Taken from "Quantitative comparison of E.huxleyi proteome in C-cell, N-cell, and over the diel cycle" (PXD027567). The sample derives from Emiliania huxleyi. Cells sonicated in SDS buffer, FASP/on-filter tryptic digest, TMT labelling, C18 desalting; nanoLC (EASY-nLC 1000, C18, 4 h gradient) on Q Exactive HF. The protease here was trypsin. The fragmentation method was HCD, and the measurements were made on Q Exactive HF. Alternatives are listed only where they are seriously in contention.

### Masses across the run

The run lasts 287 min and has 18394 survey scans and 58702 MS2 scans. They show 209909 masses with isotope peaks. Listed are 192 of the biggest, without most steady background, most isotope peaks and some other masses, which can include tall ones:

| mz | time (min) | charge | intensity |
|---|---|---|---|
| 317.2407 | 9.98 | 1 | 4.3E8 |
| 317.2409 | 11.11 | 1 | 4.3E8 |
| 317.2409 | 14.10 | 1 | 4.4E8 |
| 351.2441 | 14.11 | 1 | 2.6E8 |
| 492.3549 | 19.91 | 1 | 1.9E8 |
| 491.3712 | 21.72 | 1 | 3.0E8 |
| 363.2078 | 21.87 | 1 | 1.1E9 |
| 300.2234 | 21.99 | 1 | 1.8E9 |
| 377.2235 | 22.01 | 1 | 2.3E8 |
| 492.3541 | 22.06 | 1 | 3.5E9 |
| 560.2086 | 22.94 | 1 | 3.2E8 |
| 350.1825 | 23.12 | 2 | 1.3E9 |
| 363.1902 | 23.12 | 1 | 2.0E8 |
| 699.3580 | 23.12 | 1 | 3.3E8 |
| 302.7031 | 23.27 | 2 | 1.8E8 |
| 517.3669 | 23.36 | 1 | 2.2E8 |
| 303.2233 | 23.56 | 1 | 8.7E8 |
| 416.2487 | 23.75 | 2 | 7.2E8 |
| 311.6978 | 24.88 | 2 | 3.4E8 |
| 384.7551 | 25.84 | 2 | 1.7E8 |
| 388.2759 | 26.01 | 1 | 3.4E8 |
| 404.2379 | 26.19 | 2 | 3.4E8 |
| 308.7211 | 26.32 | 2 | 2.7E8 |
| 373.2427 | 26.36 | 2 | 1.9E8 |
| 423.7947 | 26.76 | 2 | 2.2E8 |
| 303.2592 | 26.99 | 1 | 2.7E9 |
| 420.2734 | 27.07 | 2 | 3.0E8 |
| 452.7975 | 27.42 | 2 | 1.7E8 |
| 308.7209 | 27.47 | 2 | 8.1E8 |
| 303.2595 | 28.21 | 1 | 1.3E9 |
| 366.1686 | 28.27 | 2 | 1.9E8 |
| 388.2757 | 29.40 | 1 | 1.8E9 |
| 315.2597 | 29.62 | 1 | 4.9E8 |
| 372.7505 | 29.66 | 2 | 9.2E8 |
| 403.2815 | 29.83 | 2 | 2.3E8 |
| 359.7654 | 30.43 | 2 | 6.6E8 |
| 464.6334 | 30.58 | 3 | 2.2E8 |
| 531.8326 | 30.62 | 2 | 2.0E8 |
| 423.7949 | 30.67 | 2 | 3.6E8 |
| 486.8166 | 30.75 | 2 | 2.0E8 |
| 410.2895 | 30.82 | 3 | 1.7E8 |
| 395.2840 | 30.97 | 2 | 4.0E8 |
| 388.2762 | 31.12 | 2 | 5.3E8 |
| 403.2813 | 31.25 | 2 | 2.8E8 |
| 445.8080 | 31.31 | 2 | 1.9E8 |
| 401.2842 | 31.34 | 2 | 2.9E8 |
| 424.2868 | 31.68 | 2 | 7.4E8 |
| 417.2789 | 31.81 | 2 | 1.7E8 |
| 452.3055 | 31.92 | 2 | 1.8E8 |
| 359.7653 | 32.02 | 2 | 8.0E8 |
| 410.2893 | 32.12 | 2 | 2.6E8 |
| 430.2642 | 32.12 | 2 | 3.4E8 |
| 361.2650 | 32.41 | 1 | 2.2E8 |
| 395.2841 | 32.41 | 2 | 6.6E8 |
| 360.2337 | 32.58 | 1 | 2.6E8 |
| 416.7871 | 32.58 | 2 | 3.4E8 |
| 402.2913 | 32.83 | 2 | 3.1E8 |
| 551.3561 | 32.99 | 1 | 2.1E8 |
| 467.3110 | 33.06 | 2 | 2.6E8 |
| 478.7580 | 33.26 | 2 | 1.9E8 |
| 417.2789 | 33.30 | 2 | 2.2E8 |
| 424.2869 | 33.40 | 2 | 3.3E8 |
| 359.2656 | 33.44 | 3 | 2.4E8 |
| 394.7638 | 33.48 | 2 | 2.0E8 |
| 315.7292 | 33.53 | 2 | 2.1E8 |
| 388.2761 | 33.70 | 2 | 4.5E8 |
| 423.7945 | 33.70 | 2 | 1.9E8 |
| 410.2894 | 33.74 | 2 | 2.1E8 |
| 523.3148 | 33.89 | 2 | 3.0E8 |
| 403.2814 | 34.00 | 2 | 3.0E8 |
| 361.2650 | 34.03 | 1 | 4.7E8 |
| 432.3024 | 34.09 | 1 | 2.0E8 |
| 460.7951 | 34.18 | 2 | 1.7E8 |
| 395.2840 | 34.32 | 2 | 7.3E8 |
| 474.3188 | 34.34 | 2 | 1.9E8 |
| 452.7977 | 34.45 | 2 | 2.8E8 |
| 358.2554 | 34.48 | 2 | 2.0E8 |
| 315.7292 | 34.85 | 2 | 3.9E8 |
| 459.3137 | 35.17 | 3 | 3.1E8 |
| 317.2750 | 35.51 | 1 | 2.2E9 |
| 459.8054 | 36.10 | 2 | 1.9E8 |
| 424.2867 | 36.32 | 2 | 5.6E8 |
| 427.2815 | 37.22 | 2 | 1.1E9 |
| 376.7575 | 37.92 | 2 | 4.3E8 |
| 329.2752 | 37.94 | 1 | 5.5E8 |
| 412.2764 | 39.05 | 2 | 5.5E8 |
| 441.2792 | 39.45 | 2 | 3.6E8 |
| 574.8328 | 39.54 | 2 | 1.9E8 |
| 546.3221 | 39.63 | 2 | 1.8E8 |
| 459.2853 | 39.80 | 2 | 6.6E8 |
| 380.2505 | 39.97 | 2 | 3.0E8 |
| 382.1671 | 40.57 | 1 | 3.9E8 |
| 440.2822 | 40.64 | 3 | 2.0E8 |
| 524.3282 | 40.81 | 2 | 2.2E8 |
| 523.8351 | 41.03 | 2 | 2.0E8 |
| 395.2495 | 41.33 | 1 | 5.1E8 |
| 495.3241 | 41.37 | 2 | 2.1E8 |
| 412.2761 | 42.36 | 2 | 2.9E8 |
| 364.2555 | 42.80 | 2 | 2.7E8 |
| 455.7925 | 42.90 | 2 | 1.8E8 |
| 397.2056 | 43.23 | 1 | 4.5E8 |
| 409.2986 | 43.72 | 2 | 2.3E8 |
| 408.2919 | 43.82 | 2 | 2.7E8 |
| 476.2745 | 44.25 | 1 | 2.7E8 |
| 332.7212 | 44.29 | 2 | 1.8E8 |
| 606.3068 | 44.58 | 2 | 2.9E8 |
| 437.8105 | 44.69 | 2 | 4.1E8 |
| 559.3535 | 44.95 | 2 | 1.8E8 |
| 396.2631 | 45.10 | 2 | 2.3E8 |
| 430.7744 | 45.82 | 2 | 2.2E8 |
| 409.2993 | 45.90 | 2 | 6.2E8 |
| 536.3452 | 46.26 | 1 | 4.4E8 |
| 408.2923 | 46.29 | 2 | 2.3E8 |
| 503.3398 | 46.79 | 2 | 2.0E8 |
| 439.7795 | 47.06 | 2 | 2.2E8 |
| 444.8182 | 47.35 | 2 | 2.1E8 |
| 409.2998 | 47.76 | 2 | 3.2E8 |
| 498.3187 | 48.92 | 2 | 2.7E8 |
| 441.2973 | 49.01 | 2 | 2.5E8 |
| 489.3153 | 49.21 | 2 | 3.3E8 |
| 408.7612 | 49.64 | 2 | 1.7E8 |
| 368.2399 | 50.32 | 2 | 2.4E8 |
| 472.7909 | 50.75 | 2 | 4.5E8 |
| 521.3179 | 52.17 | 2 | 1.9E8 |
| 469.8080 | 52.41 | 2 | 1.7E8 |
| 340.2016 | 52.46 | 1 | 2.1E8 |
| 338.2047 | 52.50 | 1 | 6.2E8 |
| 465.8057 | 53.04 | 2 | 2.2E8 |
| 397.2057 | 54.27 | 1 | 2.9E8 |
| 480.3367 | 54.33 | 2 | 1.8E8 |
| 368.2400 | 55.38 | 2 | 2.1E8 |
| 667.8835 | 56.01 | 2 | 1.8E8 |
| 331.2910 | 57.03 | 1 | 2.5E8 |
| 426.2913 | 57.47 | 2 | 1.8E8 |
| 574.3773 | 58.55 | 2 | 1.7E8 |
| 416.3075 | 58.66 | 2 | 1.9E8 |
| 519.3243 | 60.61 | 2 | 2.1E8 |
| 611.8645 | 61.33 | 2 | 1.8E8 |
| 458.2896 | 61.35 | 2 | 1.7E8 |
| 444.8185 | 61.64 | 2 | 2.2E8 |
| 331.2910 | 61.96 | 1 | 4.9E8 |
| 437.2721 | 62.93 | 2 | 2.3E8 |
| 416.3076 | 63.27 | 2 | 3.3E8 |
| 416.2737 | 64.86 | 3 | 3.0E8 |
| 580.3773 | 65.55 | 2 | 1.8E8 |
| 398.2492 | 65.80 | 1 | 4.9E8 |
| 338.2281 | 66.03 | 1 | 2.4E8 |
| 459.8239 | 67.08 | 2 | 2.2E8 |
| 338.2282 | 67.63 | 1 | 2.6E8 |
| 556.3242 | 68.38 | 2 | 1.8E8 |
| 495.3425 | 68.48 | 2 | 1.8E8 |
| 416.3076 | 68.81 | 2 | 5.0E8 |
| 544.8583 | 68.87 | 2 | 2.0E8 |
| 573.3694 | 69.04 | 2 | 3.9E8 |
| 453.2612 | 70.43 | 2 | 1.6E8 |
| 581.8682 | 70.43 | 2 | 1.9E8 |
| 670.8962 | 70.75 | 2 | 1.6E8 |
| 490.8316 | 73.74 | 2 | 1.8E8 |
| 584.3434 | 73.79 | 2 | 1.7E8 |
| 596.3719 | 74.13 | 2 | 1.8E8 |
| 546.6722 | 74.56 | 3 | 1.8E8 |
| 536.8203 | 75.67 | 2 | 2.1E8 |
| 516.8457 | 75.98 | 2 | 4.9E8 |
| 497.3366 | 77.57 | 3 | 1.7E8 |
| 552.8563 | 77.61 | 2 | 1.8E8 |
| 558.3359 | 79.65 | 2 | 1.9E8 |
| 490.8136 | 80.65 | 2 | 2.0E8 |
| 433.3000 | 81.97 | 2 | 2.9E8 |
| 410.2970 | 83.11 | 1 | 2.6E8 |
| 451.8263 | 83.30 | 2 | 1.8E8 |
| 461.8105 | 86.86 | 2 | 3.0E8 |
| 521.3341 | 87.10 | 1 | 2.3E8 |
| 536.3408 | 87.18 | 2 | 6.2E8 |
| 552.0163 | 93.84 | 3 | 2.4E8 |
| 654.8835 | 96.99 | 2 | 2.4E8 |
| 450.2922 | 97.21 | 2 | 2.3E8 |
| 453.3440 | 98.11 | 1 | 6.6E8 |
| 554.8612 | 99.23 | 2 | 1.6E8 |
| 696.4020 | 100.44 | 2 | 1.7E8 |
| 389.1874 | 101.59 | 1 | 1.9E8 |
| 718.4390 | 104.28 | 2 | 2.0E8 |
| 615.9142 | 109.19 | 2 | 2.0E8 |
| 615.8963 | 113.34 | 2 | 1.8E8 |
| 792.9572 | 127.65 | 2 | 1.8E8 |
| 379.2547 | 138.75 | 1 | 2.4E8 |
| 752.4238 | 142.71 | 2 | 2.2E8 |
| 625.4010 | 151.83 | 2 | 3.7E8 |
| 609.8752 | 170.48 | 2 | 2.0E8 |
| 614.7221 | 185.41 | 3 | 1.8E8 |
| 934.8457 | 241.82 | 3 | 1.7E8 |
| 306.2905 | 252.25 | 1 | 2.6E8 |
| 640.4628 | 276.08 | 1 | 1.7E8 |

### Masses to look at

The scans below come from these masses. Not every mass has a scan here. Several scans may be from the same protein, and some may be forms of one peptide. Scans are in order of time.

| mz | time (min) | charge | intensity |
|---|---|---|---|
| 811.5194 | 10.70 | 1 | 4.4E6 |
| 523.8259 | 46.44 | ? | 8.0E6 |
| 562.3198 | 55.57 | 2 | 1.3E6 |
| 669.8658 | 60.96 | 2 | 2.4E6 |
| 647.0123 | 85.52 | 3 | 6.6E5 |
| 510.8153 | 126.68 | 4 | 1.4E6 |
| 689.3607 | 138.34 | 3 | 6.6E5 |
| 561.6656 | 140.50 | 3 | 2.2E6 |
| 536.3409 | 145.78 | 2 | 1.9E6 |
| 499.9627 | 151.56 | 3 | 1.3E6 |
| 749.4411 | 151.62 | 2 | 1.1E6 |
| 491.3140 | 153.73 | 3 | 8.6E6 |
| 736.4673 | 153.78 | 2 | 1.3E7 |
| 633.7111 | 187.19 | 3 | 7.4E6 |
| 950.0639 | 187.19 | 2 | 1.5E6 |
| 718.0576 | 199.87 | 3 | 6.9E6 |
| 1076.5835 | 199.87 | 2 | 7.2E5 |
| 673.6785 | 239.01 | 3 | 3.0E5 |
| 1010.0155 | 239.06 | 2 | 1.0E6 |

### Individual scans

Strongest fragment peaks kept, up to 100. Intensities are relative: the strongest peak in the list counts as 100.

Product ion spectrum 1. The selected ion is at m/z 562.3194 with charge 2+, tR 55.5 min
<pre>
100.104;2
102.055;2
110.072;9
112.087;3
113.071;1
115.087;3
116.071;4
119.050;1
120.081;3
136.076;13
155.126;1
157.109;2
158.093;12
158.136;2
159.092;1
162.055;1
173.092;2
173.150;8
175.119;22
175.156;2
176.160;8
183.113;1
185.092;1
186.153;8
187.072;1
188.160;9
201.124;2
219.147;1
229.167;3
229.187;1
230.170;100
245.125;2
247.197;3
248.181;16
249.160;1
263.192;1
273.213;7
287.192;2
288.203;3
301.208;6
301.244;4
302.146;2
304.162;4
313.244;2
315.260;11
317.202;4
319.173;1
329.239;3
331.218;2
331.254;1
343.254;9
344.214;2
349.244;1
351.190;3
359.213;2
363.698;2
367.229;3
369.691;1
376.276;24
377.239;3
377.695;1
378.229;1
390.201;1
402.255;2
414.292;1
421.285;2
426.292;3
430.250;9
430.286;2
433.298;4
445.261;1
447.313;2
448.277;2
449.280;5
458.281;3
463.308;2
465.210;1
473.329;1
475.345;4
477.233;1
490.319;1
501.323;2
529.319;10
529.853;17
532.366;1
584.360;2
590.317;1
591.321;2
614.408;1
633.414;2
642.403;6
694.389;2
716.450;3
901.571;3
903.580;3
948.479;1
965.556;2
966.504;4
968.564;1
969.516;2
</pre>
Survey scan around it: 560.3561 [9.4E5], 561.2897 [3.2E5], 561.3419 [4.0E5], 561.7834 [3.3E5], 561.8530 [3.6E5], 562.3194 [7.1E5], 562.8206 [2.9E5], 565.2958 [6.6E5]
Ion assignments:
- 175.12: y1+ +R
- 319.17: y3+ +GS
- 694.39: y6+ +VLY
- 301.21: b1+ +[+229.1629]-A
- 430.25: b2+ +E
- 529.32: b3+ +V
- 642.40: b4+ +L
- 157.11: y1-H2O+
- 158.09: y1-NH3+
- 245.13: y2-NH3+
- 302.15: y3-NH3+
- 465.21: y4-NH3+
- 273.21: a1+
- 402.26: a2+
- 501.32: a3+
- 614.41: a4+
- 102.06: imm(E)
- 112.09: imm(R-NH3)
- 136.08: imm(Y)
- 230.17: tag ion
Proposed sequence: [+229.1629]-AEVLYGSR, confident, 98%
Source protein: EF-hand domain-containing protein (EHUX00137_LOCUS39825, A0A7S3WZR2)

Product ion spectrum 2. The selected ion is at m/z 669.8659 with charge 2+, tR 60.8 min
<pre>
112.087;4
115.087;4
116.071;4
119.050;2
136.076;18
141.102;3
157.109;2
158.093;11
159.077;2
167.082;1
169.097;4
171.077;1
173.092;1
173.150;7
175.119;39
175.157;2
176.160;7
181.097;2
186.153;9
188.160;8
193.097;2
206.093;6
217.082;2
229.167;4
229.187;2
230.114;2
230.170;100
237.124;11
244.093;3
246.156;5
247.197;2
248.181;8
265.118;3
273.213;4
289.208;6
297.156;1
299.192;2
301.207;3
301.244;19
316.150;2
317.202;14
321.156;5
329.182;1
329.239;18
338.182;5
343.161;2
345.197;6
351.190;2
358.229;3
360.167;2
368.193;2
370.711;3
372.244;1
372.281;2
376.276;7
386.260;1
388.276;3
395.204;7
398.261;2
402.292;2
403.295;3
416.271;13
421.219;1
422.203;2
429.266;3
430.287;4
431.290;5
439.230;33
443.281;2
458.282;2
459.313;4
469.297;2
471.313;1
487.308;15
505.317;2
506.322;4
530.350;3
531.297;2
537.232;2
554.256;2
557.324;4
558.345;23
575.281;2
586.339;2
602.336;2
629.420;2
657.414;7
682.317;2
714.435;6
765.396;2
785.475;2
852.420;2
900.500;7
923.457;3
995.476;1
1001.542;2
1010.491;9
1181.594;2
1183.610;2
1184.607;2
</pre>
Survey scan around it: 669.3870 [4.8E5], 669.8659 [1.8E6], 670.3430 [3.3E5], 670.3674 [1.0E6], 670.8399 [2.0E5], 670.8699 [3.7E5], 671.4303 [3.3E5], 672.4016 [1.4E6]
Ion assignments:
- 175.12: y1+ +R
- 338.18: y2+ +Y
- 439.23: y3+ +T
- 554.26: y4+ +D
- 682.32: y6+ +GA
- 852.42: y8+ +AV
- 923.46: y9+ +A
- 1010.49: y10+ +S
- 329.24: b1+ +[+229.1629]-V
- 416.27: b2+ +S
- 487.31: b3+ +A
- 558.35: b4+ +A
- 657.41: b5+ +V
- 714.44: b6+ +G
- 785.48: b7+ +A
- 900.50: b8+ +D
- 1001.54: b9+ +T
- 157.11: y1-H2O+
- 158.09: y1-NH3+
- 321.16: y2-NH3+
- 421.22: y3-H2O+
- 422.20: y3-NH3+
- 537.23: y4-NH3+
- 398.26: b2-H2O+
- 469.30: b3-H2O+
- 301.24: a1+
- 388.28: a2+
- 459.31: a3+
- 530.35: a4+
- 629.42: a5+
- 159.08: internal SA
- 217.08: internal DT
- 230.11: internal SAA
- 237.12: internal TY-CO
- 244.09: internal GAD
- 265.12: internal TY
- 329.18: internal SAAV
- 343.16: internal VGAD
- 112.09: imm(R-NH3)
- 136.08: imm(Y)
- 230.17: tag ion
Proposed sequence: [+229.1629]-VSAAVGADTYR, confident, 99%
Source protein: Amino acid transporter transmembrane domain-containing protein (EHUX00137_LOCUS43911, A0A6V2Y0Y2)

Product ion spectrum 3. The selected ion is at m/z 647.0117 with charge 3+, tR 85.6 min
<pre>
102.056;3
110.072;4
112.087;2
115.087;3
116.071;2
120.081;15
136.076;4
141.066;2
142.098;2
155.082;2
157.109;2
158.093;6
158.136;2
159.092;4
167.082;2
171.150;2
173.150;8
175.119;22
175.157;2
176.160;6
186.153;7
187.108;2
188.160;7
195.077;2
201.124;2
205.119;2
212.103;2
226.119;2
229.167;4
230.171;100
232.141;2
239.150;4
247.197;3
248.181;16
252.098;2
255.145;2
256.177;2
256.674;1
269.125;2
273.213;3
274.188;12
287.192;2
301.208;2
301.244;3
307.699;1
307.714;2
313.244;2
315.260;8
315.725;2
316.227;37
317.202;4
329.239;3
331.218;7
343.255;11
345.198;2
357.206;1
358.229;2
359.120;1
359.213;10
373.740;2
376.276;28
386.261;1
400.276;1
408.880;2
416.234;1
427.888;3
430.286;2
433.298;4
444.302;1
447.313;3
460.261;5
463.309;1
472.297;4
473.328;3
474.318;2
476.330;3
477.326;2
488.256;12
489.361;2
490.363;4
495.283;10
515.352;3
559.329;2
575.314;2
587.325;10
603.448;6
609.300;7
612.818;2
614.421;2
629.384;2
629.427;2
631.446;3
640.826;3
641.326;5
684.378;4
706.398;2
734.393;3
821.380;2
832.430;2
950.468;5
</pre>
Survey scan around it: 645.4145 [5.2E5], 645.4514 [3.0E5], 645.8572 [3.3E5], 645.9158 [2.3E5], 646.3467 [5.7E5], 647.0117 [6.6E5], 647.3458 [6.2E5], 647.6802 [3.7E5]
Ion assignments:
- 376.28: y1+ +K[+229.1629]
- 631.45: y3+ +VR
- 316.23: y3++
- 373.74: y4++ +D
- 495.28: y7++ +GGE
- 359.21: b1+ +[+229.1629]-E
- 488.26: b2+ +E
- 587.33: b3+ +V
- 734.39: b4+ +F
- 950.47: b6+ +TD
- 515.35: y2-NH3+
- 614.42: y3-NH3+
- 307.71: y3-NH3++
- 331.22: a1+
- 460.26: a2+
- 559.33: a3+
- 706.40: a4+
- 359.12: internal DGGE
- 102.06: imm(E)
- 112.09: imm(R-NH3)
- 120.08: imm(F)
- 230.17: tag ion
Proposed sequence: [+229.1629]-EEVFTDGGEDVRK[+229.1629], fairly confident, 90%
Source protein: K Homology domain-containing protein (EHUX00137_LOCUS48056, A0A7S3U313)

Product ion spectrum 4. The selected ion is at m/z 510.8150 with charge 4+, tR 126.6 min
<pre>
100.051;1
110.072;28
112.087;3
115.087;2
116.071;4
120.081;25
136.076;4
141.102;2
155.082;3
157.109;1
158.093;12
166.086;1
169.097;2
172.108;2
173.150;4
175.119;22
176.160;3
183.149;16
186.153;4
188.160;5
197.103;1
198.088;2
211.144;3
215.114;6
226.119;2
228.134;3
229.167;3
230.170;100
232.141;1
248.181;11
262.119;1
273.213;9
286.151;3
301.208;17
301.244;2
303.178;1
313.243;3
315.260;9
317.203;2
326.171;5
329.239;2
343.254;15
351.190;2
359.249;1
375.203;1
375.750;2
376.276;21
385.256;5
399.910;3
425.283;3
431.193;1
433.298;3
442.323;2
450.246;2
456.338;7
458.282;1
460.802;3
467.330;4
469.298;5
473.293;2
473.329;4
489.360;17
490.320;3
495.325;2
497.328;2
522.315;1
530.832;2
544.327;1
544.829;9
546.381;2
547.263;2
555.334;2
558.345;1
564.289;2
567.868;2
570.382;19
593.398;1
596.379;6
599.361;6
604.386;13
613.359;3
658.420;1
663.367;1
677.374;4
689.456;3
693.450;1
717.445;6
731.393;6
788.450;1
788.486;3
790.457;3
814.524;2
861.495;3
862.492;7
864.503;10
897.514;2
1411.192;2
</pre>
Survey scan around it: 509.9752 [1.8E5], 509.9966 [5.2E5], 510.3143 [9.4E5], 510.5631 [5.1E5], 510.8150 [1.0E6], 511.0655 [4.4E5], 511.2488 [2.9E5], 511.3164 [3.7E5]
Ion assignments:
- 376.28: y1+ +K[+229.1629]
- 489.36: y2+ +L
- 604.39: y3+ +D
- 814.52: y5+ +PL
- 301.21: b1+ +[+229.1629]-A
- 469.30: b3+ +PA
- 731.39: b5+ +FD
- 544.83: b6++ +K[+229.1629]
- 613.36: b7++ +H
- 359.25: y1-NH3+
- 273.21: a1+
- 326.17: internal PLD
- 431.19: internal PAFD
- 788.45: internal PAFDK[+229.1629]
- 110.07: imm(H)
- 120.08: imm(F)
- 230.17: tag ion
Proposed sequence: [+229.1629]-APAFDK[+229.1629]HPLDLK[+229.1629] selected as M+1, fairly confident, 90%

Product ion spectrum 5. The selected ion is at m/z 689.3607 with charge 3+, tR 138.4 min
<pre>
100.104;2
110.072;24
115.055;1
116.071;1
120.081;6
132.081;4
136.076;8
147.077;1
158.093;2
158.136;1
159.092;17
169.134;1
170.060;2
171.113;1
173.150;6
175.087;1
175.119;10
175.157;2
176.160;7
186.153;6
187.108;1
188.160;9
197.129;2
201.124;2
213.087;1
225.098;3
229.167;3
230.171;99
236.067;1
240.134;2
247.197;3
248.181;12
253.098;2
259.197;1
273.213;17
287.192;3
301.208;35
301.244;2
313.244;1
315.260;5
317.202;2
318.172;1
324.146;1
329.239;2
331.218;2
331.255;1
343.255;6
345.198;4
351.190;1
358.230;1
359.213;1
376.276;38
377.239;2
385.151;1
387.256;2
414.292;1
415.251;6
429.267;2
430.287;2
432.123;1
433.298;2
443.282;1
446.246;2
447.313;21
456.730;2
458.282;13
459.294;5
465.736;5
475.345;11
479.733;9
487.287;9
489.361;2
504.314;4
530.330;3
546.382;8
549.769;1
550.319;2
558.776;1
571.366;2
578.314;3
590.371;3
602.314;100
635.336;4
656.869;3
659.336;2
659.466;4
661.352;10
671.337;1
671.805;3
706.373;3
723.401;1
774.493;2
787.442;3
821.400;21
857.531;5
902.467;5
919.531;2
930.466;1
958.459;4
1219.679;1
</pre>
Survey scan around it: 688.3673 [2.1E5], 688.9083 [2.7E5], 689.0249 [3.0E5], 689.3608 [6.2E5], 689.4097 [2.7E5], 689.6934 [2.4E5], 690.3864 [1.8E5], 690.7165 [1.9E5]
Ion assignments:
- 376.28: y1+ +K[+229.1629]
- 447.31: y2+ +A
- 546.38: y3+ +V
- 659.47: y4+ +L
- 774.49: y5+ +D
- 287.19: b1+ +[+229.1629]-G
- 415.25: b2+ +Q
- 578.31: b3+ +Y
- 635.34: b4+ +G
- 706.37: b5+ +A
- 821.40: b6+ +D
- 958.46: b7+ +H
- 479.73: b7++
- 430.29: y2-NH3+
- 857.53: y6-CH4SO+
- 259.20: a1+
- 387.26: a2+
- 550.32: a3+
- 930.47: a7+
- 110.07: imm(H)
- 136.08: imm(Y)
- 159.09: imm(W)
- 230.17: tag ion
Proposed sequence: [+229.1629]-GQYGADHWM[+15.9949]DLVAK[+229.1629] selected as M+1, confident, 98%
Source protein: Calcyclin-binding protein (EMIHUDRAFT_240172, R1CIA9)

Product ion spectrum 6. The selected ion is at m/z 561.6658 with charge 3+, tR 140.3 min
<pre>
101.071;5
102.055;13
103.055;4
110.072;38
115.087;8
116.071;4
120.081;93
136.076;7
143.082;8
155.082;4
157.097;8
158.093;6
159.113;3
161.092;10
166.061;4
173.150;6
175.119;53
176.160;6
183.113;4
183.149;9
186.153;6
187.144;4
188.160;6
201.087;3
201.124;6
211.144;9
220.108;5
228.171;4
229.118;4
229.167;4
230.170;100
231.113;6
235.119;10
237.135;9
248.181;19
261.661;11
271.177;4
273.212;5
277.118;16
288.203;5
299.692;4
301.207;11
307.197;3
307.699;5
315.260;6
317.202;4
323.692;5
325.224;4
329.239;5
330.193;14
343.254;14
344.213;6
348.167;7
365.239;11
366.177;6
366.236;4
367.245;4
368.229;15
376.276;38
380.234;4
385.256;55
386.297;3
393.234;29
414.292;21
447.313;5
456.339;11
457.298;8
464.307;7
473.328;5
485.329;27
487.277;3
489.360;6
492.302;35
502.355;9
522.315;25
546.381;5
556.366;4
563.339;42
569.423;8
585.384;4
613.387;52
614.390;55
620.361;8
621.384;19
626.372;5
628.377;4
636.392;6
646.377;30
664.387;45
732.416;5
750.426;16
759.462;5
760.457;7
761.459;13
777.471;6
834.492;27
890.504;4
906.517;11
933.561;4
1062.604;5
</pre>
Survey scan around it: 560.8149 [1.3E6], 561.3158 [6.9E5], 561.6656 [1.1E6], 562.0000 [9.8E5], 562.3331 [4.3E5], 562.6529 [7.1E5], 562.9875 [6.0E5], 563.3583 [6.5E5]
Ion assignments:
- 175.12: y1+ +R
- 288.20: y2+ +L
- 385.26: y3+ +P
- 522.32: y4+ +H
- 261.66: y4++
- 621.38: y5+ +V
- 750.43: y6+ +E
- 906.52: y8+ +GV
- 393.23: b1+ +[+229.1629]-Y
- 492.30: b2+ +V
- 563.34: b3+ +A
- 664.39: b4+ +T
- 777.47: b5+ +L
- 834.49: b6+ +G
- 933.56: b7+ +V
- 1062.60: b8+ +E
- 158.09: y1-NH3+
- 271.18: y2-NH3+
- 367.25: y3-H2O+
- 368.23: y3-NH3+
- 732.42: y6-H2O+
- 646.38: b4-H2O+
- 759.46: b5-H2O+
- 365.24: a1+
- 464.31: a2+
- 636.39: a4+
- 348.17: internal EVH-H2O
- 366.18: internal EVH
- 102.06: imm(E)
- 110.07: imm(H)
- 136.08: imm(Y)
- 230.17: tag ion
Proposed sequence: [+229.1629]-YVATLGVEVHPLR, confident, 99%
Source protein: GTP-binding nuclear protein (EHUX00137_LOCUS7551, A0A7S3RT45)

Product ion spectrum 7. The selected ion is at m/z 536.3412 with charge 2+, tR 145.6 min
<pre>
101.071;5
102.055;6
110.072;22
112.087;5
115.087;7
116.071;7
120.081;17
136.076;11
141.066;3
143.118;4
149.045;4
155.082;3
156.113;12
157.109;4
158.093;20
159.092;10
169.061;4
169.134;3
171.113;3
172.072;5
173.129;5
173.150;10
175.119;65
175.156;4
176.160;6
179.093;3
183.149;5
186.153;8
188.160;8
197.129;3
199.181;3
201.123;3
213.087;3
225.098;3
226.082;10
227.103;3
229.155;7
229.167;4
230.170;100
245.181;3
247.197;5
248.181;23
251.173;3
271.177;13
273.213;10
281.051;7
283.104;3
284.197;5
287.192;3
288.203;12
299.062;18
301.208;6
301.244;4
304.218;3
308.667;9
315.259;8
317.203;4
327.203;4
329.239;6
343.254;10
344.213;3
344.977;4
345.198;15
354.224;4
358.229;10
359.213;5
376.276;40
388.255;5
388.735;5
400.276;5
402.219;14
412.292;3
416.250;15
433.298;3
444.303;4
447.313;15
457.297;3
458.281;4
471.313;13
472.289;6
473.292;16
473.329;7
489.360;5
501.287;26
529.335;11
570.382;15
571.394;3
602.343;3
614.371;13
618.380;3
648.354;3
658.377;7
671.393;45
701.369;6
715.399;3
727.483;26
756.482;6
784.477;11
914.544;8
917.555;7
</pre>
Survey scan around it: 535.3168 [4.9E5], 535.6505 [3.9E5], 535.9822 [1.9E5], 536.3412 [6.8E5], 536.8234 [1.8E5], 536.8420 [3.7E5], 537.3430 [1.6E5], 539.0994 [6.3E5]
Ion assignments:
- 175.12: y1+ +R
- 288.20: y2+ +L
- 571.39: y5+ +IGL
- 727.48: y7+ +GV
- 345.20: b1+ +[+229.1629]-D
- 402.22: b2+ +G
- 501.29: b3+ +V
- 614.37: b4+ +I
- 671.39: b5+ +G
- 784.48: b6+ +L
- 157.11: y1-H2O+
- 158.09: y1-NH3+
- 271.18: y2-NH3+
- 317.20: a1+
- 473.29: a3+
- 756.48: a6+
- 284.20: internal IGL
- 327.20: internal GVIG
- 112.09: imm(R-NH3)
- 230.17: tag ion
Proposed sequence: [+229.1629]-DGVIGLLR, fairly confident, 90%
Source protein: Amino acid transporter transmembrane domain-containing protein (EHUX00137_LOCUS43911, A0A6V2Y0Y2)

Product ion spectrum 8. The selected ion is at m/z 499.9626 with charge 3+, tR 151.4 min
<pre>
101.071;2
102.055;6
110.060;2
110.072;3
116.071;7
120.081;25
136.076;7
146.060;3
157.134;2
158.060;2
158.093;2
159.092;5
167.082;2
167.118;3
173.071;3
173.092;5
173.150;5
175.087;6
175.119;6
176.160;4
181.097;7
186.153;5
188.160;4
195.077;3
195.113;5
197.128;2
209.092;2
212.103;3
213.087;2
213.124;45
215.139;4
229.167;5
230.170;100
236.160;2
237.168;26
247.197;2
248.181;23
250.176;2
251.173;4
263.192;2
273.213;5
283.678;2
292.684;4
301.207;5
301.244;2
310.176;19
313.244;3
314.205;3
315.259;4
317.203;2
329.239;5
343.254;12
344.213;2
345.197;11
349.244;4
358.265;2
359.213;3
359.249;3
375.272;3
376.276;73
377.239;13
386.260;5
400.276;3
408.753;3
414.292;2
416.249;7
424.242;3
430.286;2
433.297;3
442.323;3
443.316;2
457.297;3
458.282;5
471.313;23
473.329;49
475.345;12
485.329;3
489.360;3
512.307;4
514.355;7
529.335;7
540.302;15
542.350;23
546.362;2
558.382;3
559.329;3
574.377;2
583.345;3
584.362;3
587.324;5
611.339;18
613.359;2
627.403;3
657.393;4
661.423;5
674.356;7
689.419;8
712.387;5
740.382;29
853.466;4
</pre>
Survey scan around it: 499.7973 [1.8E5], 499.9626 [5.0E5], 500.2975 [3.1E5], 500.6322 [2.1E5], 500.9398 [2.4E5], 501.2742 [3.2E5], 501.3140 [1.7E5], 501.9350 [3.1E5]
Ion assignments:
- 376.28: y1+ +K[+229.1629]
- 473.33: y2+ +P
- 237.17: y2++
- 574.38: y3+ +T
- 377.24: b1+ +[+229.1629]-F
- 540.30: b2+ +Y
- 611.34: b3+ +A
- 740.38: b4+ +E
- 853.47: b5+ +L
- 358.27: y1-H2O+
- 359.25: y1-NH3+
- 627.40: y4-H2O+
- 314.21: y4-H2O++
- 349.24: a1+
- 512.31: a2+
- 583.35: a3+
- 712.39: a4+
- 102.06: imm(E)
- 120.08: imm(F)
- 136.08: imm(Y)
- 230.17: tag ion
Proposed sequence: [+229.1629]-FYAELATPK[+229.1629], confident, 99%
Source protein: Amino acid transporter transmembrane domain-containing protein (EHUX00137_LOCUS43911, A0A6V2Y0Y2)

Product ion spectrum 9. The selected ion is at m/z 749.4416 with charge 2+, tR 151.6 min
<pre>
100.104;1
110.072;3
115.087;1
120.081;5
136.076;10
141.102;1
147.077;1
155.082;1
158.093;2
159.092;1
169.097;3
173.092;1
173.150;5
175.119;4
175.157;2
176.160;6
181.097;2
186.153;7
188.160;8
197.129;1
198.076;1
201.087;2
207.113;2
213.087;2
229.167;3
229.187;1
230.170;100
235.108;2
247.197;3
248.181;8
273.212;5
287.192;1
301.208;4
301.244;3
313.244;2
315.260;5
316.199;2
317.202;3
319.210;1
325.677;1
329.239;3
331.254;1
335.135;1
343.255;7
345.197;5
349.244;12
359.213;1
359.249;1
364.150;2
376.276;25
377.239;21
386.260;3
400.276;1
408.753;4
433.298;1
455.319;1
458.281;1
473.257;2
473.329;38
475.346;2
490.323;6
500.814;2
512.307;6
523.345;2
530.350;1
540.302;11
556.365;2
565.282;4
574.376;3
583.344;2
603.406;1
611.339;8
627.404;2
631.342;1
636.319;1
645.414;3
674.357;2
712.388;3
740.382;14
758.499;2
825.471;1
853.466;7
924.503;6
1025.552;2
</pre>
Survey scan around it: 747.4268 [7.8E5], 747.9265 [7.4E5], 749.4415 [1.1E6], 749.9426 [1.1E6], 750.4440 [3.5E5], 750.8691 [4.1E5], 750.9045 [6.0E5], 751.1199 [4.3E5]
Same neutral mass as scan 8, in a different charge state and at about the same time. The peaks in common include that scan's b1+, b2+, b3+, b4+, b5+, y1+, y2+ and y3+.
Ion assignments:
- 376.28: y1+ +K[+229.1629]
- 473.33: y2+ +P
- 574.38: y3+ +T
- 645.41: y4+ +A
- 758.50: y5+ +L
- 377.24: b1+ +[+229.1629]-F
- 540.30: b2+ +Y
- 611.34: b3+ +A
- 740.38: b4+ +E
- 853.47: b5+ +L
- 924.50: b6+ +A
- 1025.55: b7+ +T
- 359.25: y1-NH3+
- 455.32: y2-H2O+
- 556.37: y3-H2O+
- 627.40: y4-H2O+
- 349.24: a1+
- 512.31: a2+
- 583.34: a3+
- 712.39: a4+
- 825.47: a5+
- 155.08: internal AT-H2O
- 173.09: internal AT
- 201.09: internal AE
- 207.11: internal YA-CO
- 235.11: internal YA
- 364.15: internal YAE
- 120.08: imm(F)
- 136.08: imm(Y)
- 230.17: tag ion
Proposed sequence: [+229.1629]-FYAELATPK[+229.1629], confident, 99%
Source protein: Amino acid transporter transmembrane domain-containing protein (EHUX00137_LOCUS43911, A0A6V2Y0Y2)

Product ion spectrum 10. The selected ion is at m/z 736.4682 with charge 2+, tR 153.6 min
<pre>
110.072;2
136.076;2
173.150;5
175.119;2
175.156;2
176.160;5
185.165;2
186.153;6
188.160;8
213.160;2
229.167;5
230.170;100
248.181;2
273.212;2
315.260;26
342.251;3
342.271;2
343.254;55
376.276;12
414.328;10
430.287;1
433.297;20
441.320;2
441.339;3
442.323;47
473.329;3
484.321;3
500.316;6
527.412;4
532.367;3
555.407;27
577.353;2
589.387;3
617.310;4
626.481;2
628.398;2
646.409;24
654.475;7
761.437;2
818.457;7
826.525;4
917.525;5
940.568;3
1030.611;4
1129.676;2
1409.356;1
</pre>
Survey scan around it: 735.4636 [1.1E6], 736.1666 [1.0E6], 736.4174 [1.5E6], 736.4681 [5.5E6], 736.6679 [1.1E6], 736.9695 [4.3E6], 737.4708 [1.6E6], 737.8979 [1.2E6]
Ion assignments:
- 376.28: y1+ +K[+229.1629]
- 433.30: y2+ +G
- 532.37: y3+ +V
- 589.39: y4+ +G
- 646.41: y5+ +G
- 761.44: y6+ +D
- 818.46: y7+ +G
- 917.53: y8+ +V
- 1030.61: y9+ +L
- 1129.68: y10+ +V
- 343.25: b1+ +[+229.1629]-L
- 442.32: b2+ +V
- 555.41: b3+ +L
- 654.48: b4+ +V
- 826.53: b6+ +GD
- 940.57: b8+ +GG
- 315.26: a1+
- 414.33: a2+
- 527.41: a3+
- 626.48: a4+
- 185.17: internal VL-CO
- 213.16: internal VL
- 230.17: tag ion
Proposed sequence: [+229.1629]-LVLVGDGGVGK[+229.1629], confident, 99%
Source protein: GTP-binding nuclear protein (EHUX00137_LOCUS7551, A0A7S3RT45)

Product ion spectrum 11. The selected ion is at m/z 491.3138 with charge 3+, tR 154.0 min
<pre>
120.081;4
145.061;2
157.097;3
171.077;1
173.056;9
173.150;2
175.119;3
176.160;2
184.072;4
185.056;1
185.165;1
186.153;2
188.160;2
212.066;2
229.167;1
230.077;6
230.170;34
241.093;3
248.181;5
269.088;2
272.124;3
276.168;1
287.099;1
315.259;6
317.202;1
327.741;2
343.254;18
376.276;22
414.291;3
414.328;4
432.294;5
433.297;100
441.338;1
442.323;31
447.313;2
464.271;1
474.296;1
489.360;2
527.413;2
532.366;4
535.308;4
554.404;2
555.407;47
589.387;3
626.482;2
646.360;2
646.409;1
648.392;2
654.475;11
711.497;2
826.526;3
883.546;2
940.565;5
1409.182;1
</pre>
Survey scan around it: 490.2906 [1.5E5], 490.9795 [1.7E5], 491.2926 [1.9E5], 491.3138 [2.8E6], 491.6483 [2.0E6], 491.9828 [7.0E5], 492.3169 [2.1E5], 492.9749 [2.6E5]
Same neutral mass as scan 10, in a different charge state and at about the same time. Recurring here: scan 10's b4+, b6+, b8+, y1+, y2+, y3+, y4+ and y5+.
Ion assignments:
- 376.28: y1+ +K[+229.1629]
- 433.30: y2+ +G
- 532.37: y3+ +V
- 589.39: y4+ +G
- 646.41: y5+ +G
- 343.25: b1+ +[+229.1629]-L
- 442.32: b2+ +V
- 555.41: b3+ +L
- 654.48: b4+ +V
- 711.50: b5+ +G
- 826.53: b6+ +D
- 883.55: b7+ +G
- 940.57: b8+ +G
- 315.26: a1+
- 414.33: a2+
- 527.41: a3+
- 626.48: a4+
- 145.06: internal GD-CO
- 157.10: internal VG
- 173.06: internal GD
- 230.08: internal GDG
- 272.12: internal VGD
- 287.10: internal GDGG
- 230.17: tag ion
Proposed sequence: [+229.1629]-LVLVGDGGVGK[+229.1629], confident, 99%
Source protein: GTP-binding nuclear protein (EHUX00137_LOCUS7551, A0A7S3RT45)

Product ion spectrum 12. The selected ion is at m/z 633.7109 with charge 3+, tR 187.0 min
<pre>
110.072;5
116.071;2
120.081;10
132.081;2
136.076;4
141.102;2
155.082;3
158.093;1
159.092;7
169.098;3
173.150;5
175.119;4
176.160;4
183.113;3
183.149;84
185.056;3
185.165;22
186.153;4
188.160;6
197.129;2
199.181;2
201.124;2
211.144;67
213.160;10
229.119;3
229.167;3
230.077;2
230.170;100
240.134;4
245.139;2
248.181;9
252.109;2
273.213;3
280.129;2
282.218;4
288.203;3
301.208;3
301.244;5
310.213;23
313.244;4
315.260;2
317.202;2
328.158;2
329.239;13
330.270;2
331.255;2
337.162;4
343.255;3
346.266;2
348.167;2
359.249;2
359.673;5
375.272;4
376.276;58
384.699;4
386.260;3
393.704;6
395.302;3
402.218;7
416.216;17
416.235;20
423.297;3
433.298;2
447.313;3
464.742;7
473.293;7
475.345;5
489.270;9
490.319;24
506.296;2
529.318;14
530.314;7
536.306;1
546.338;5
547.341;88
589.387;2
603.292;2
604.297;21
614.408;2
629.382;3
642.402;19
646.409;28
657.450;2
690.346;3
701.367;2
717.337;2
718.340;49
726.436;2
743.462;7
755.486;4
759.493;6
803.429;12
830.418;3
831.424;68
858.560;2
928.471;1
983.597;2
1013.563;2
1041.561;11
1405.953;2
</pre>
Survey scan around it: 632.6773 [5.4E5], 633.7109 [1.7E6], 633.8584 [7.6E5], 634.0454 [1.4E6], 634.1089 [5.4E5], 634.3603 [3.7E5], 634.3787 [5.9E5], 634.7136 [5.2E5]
Ion assignments:
- 376.28: y1+ +K[+229.1629]
- 490.32: y2+ +N
- 547.34: y3+ +G
- 646.41: y4+ +V
- 759.49: y5+ +L
- 858.56: y6+ +V
- 329.24: b1+ +[+229.1629]-V
- 489.27: b2+ +C[+57.0215]
- 604.30: b3+ +D
- 718.34: b4+ +N
- 831.42: b5+ +I
- 928.47: b6+ +P
- 1041.56: b7+ +I
- 359.25: y1-NH3+
- 473.29: y2-NH3+
- 530.31: y3-NH3+
- 629.38: y4-NH3+
- 301.24: a1+
- 690.35: a4+
- 803.43: a5+
- 1013.56: a7+
- 310.21: internal PIV
- 423.30: internal IPIV
- 230.17: tag ion
Proposed sequence: [+229.1629]-VC[+57.0215]DNIPIVLVGNK[+229.1629], confident, 99%
Source protein: GTP-binding nuclear protein (EHUX00137_LOCUS7551, A0A7S3RT45)
Further peaks fit a co-eluting peptide: [+229.1629]-ADILLLDEPTNHLDPGNVK[+229.1629] (4+, m/z 633.86): b2+ 416.24, y2+ 475.35, b3+ 529.32, y3+ 589.39, b4+ 642.40, y5+ 743.46, b5+ 755.49, b7+ 983.60

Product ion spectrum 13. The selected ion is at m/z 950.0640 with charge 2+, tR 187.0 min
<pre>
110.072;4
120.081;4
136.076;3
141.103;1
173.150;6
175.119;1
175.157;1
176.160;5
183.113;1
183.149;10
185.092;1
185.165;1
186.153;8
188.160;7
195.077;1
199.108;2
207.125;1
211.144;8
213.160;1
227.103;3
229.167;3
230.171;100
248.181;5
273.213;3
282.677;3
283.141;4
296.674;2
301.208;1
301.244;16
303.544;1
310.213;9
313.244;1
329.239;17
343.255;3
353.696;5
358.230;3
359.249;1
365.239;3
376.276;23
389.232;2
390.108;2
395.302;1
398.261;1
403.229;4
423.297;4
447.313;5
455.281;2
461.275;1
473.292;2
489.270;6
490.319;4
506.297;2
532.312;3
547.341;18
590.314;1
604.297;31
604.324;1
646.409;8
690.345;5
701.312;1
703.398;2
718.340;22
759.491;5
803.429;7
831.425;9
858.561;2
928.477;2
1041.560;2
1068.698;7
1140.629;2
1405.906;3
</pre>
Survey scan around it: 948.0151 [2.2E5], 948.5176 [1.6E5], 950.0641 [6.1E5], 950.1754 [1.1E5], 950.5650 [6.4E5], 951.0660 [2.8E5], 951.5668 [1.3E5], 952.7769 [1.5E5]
Same neutral mass as scan 12, at another charge and at about the same time. Recurring here: that scan's b6+, b7+, y1+, y2+, y3+, y4+, y5+ and y6+.
Ion assignments:
- 376.28: y1+ +K[+229.1629]
- 490.32: y2+ +N
- 547.34: y3+ +G
- 646.41: y4+ +V
- 759.49: y5+ +L
- 858.56: y6+ +V
- 1068.70: y8+ +PI
- 329.24: b1+ +[+229.1629]-V
- 489.27: b2+ +C[+57.0215]
- 604.30: b3+ +D
- 718.34: b4+ +N
- 831.43: b5+ +I
- 928.48: b6+ +P
- 1041.56: b7+ +I
- 1140.63: b8+ +V
- 359.25: y1-NH3+
- 473.29: y2-NH3+
- 701.31: b4-NH3+
- 301.24: a1+
- 461.28: a2+
- 690.35: a4+
- 803.43: a5+
- 183.15: internal IP-CO
- 185.17: internal IV-CO
- 211.14: internal IP
- 213.16: internal IV
- 310.21: internal PIV
- 390.11: internal C[+57.0215]DN
- 423.30: internal IPIV
- 230.17: tag ion
Proposed sequence: [+229.1629]-VC[+57.0215]DNIPIVLVGNK[+229.1629], confident, 99%
Source protein: GTP-binding nuclear protein (EHUX00137_LOCUS7551, A0A7S3RT45)

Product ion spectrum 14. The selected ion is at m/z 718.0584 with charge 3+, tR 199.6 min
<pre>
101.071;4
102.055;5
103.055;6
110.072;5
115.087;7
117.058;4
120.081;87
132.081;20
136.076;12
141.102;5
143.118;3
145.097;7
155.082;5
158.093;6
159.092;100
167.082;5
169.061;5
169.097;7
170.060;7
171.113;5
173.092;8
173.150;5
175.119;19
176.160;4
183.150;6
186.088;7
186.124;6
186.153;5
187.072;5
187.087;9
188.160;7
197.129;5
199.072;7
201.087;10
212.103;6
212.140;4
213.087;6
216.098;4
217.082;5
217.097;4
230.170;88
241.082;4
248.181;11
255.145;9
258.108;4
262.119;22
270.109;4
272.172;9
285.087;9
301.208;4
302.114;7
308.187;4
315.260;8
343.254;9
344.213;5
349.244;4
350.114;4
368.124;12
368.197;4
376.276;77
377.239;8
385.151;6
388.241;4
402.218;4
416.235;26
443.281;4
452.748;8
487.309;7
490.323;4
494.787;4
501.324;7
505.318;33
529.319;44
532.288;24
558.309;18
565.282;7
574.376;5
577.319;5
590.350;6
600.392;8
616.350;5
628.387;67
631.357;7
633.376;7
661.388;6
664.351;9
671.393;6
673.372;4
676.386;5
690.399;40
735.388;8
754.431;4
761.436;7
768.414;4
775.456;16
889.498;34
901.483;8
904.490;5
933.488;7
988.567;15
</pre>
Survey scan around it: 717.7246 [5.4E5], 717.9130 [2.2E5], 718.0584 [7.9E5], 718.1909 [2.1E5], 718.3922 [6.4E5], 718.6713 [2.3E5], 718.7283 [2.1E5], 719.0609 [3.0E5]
Ion assignments:
- 376.28: y1+ +K[+229.1629]
- 505.32: y2+ +E
- 633.38: y3+ +Q
- 690.40: y4+ +G
- 761.44: y5+ +A
- 416.24: b2+ +[+229.1629]-GE
- 529.32: b3+ +L
- 628.39: b4+ +V
- 775.46: b5+ +F
- 889.50: b6+ +N
- 988.57: b7+ +V
- 487.31: y2-H2O+
- 616.35: y3-NH3+
- 308.19: y3-H2O++
- 673.37: y4-NH3+
- 388.24: a2+
- 501.32: a3+
- 600.39: a4+
- 145.10: internal TA-CO
- 155.08: internal TA-H2O
- 158.09: internal GQ-CO
- 173.09: internal TA
- 186.09: internal GQ
- 199.07: internal DT-H2O
- 217.08: internal DT
- 258.11: internal QE
- 262.12: internal FN
- 302.11: internal WD
- 101.07: imm(Q)
- 102.06: imm(E)
- 120.08: imm(F)
- 159.09: imm(W)
- 230.17: tag ion
Proposed sequence: [+229.1629]-GELVFNVWDTAGQEK[+229.1629] selected as M+1, confident, 99%
Source protein: GTP-binding nuclear protein (EHUX00137_LOCUS7551, A0A7S3RT45)

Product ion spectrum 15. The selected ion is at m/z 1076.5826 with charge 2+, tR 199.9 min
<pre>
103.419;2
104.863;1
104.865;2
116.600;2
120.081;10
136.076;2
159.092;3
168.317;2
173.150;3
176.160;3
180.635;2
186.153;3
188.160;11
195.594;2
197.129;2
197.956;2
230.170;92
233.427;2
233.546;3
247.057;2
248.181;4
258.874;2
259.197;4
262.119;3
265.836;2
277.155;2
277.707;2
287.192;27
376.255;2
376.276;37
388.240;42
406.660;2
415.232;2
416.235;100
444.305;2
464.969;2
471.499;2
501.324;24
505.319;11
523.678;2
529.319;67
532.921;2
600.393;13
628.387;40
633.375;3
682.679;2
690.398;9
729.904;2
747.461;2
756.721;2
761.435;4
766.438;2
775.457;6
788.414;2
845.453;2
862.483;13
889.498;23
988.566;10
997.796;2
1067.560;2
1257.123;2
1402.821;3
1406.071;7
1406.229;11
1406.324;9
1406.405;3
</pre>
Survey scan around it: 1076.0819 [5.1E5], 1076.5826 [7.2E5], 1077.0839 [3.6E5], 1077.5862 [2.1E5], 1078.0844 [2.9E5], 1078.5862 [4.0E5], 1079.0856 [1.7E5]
Ion assignments:
- 376.28: y1+ +K[+229.1629]
- 505.32: y2+ +E
- 633.38: y3+ +Q
- 690.40: y4+ +G
- 761.44: y5+ +A
- 862.48: y6+ +T
- 287.19: b1+ +[+229.1629]-G
- 416.24: b2+ +E
- 529.32: b3+ +L
- 628.39: b4+ +V
- 775.46: b5+ +F
- 889.50: b6+ +N
- 988.57: b7+ +V
- 845.45: y6-NH3+
- 259.20: a1+
- 388.24: a2+
- 501.32: a3+
- 600.39: a4+
- 747.46: a5+
- 1067.56: parent-NH3++
- 262.12: internal FN
- 120.08: imm(F)
- 159.09: imm(W)
- 230.17: tag ion
Proposed sequence: [+229.1629]-GELVFNVWDTAGQEK[+229.1629] selected as M+1, confident, 99%
Source protein: GTP-binding nuclear protein (EHUX00137_LOCUS7551, A0A7S3RT45)

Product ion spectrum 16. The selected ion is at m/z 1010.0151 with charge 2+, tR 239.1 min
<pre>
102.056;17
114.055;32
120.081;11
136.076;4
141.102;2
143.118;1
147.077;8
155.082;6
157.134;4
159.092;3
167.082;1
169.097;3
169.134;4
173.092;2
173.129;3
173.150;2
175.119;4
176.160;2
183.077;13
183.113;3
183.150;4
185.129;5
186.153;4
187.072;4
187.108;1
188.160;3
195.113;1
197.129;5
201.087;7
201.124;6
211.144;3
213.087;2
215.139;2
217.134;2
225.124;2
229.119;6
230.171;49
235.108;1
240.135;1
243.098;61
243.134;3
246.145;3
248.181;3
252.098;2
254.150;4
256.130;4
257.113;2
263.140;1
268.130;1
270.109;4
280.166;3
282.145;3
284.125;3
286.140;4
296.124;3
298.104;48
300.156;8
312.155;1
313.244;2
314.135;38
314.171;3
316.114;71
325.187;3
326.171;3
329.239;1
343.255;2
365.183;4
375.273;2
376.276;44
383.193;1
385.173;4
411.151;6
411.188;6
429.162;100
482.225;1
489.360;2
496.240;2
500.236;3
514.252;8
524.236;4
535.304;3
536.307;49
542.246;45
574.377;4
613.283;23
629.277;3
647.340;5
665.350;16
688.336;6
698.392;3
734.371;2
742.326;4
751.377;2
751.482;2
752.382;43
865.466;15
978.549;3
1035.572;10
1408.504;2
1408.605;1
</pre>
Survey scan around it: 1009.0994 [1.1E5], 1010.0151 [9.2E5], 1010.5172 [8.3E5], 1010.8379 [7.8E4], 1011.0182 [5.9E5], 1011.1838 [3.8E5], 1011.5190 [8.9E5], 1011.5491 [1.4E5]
Ion assignments:
- 376.28: y1+ +K[+229.1629]
- 536.31: y2+ +C[+57.0215]
- 665.35: y3+ +E
- 752.38: y4+ +S
- 865.47: y5+ +I
- 978.55: y6+ +L
- 1035.57: y7+ +G
- 114.06: b1+ +[+42.0106]-A
- 243.10: b2+ +E
- 314.14: b3+ +A
- 429.16: b4+ +D
- 542.25: b5+ +L
- 613.28: b6+ +A
- 742.33: b7+ +E
- 647.34: y3-H2O+
- 734.37: y4-H2O+
- 296.12: b3-H2O+
- 411.15: b4-H2O+
- 524.24: b5-H2O+
- 286.14: a3+
- 514.25: a5+
- 157.13: internal LA-CO
- 173.09: internal EA-CO
- 173.13: internal IS-CO
- 183.08: internal EA-H2O
- 183.11: internal IS-H2O
- 185.13: internal LA
- 187.07: internal AD
- 201.09: internal EA
- 201.12: internal IS
- 215.14: internal EL-CO
- 225.12: internal EL-H2O
- 229.12: internal DL
- 243.13: internal EL
- 298.10: internal EAD-H2O
- 300.16: internal ADL
- 314.17: internal LAE
- 316.11: internal EAD
- 102.06: imm(E)
- 230.17: tag ion
Proposed sequence: [+42.0106]-AEADLAELEGLISEC[+57.0215]K[+229.1629], confident, 99%
Source protein: Calcyclin-binding protein (EMIHUDRAFT_240172, R1CIA9)

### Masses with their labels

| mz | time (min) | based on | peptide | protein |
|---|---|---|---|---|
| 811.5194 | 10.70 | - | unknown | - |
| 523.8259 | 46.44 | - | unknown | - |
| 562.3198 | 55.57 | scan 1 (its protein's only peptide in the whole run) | [+229.1629]-AEVLYGSR | EF-hand domain-containing protein (A0A7S3WZR2) (rests on one peptide) |
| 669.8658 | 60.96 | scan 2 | [+229.1629]-VSAAVGADTYR | Amino acid transporter transmembrane domain-containing protein (A0A6V2Y0Y2) |
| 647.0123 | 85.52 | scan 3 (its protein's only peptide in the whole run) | [+229.1629]-EEVFTDGGEDVRK[+229.1629] | K Homology domain-containing protein (A0A7S3U313) (rests on one peptide) |
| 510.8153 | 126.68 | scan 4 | [+229.1629]-APAFDK[+229.1629]HPLDLK[+229.1629] selected as M+1 | - |
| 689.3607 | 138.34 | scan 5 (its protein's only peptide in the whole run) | [+229.1629]-GQYGADHWM[+15.9949]DLVAK[+229.1629] selected as M+1 | Calcyclin-binding protein (R1CIA9) (rests on one peptide) |
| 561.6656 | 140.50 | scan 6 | [+229.1629]-YVATLGVEVHPLR | GTP-binding nuclear protein (A0A7S3RT45) |
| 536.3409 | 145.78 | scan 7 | [+229.1629]-DGVIGLLR | Amino acid transporter transmembrane domain-containing protein (A0A6V2Y0Y2) |
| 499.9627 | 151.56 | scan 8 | [+229.1629]-FYAELATPK[+229.1629] | Amino acid transporter transmembrane domain-containing protein (A0A6V2Y0Y2) |
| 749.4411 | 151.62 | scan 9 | [+229.1629]-FYAELATPK[+229.1629] | Amino acid transporter transmembrane domain-containing protein (A0A6V2Y0Y2) |
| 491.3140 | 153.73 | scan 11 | [+229.1629]-LVLVGDGGVGK[+229.1629] | GTP-binding nuclear protein (A0A7S3RT45) |
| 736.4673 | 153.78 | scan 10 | [+229.1629]-LVLVGDGGVGK[+229.1629] | GTP-binding nuclear protein (A0A7S3RT45) |
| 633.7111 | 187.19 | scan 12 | [+229.1629]-VC[+57.0215]DNIPIVLVGNK[+229.1629] | GTP-binding nuclear protein (A0A7S3RT45) |
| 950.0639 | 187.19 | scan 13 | [+229.1629]-VC[+57.0215]DNIPIVLVGNK[+229.1629] | GTP-binding nuclear protein (A0A7S3RT45) |
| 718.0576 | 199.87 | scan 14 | [+229.1629]-GELVFNVWDTAGQEK[+229.1629] selected as M+1 | GTP-binding nuclear protein (A0A7S3RT45) |
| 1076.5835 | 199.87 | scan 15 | [+229.1629]-GELVFNVWDTAGQEK[+229.1629] selected as M+1 | GTP-binding nuclear protein (A0A7S3RT45) |
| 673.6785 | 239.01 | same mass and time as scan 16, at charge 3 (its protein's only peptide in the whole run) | [+42.0106]-AEADLAELEGLISEC[+57.0215]K[+229.1629] | Calcyclin-binding protein (R1CIA9) (rests on one peptide) |
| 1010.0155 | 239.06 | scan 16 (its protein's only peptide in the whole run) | [+42.0106]-AEADLAELEGLISEC[+57.0215]K[+229.1629] | Calcyclin-binding protein (R1CIA9) (rests on one peptide) |

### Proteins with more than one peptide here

- Scans 2, 7, 8 and 9: 3 peptides of Amino acid transporter transmembrane domain-containing protein (EHUX00137_LOCUS43911, A0A6V2Y0Y2). These scans cover residues 136-146, 303-311 and 388-395 of its 426 residues.
- Scans 5 and 16: 2 peptides of Calcyclin-binding protein (EMIHUDRAFT_240172, R1CIA9). These scans cover residues 2-17 and 132-145 of its 200 residues.
- Scans 6, 10, 11, 12, 13, 14 and 15: 4 peptides of GTP-binding nuclear protein (EHUX00137_LOCUS7551, A0A7S3RT45). These scans cover residues 33-43, 59-71, 77-91 and 131-143 of its 236 residues.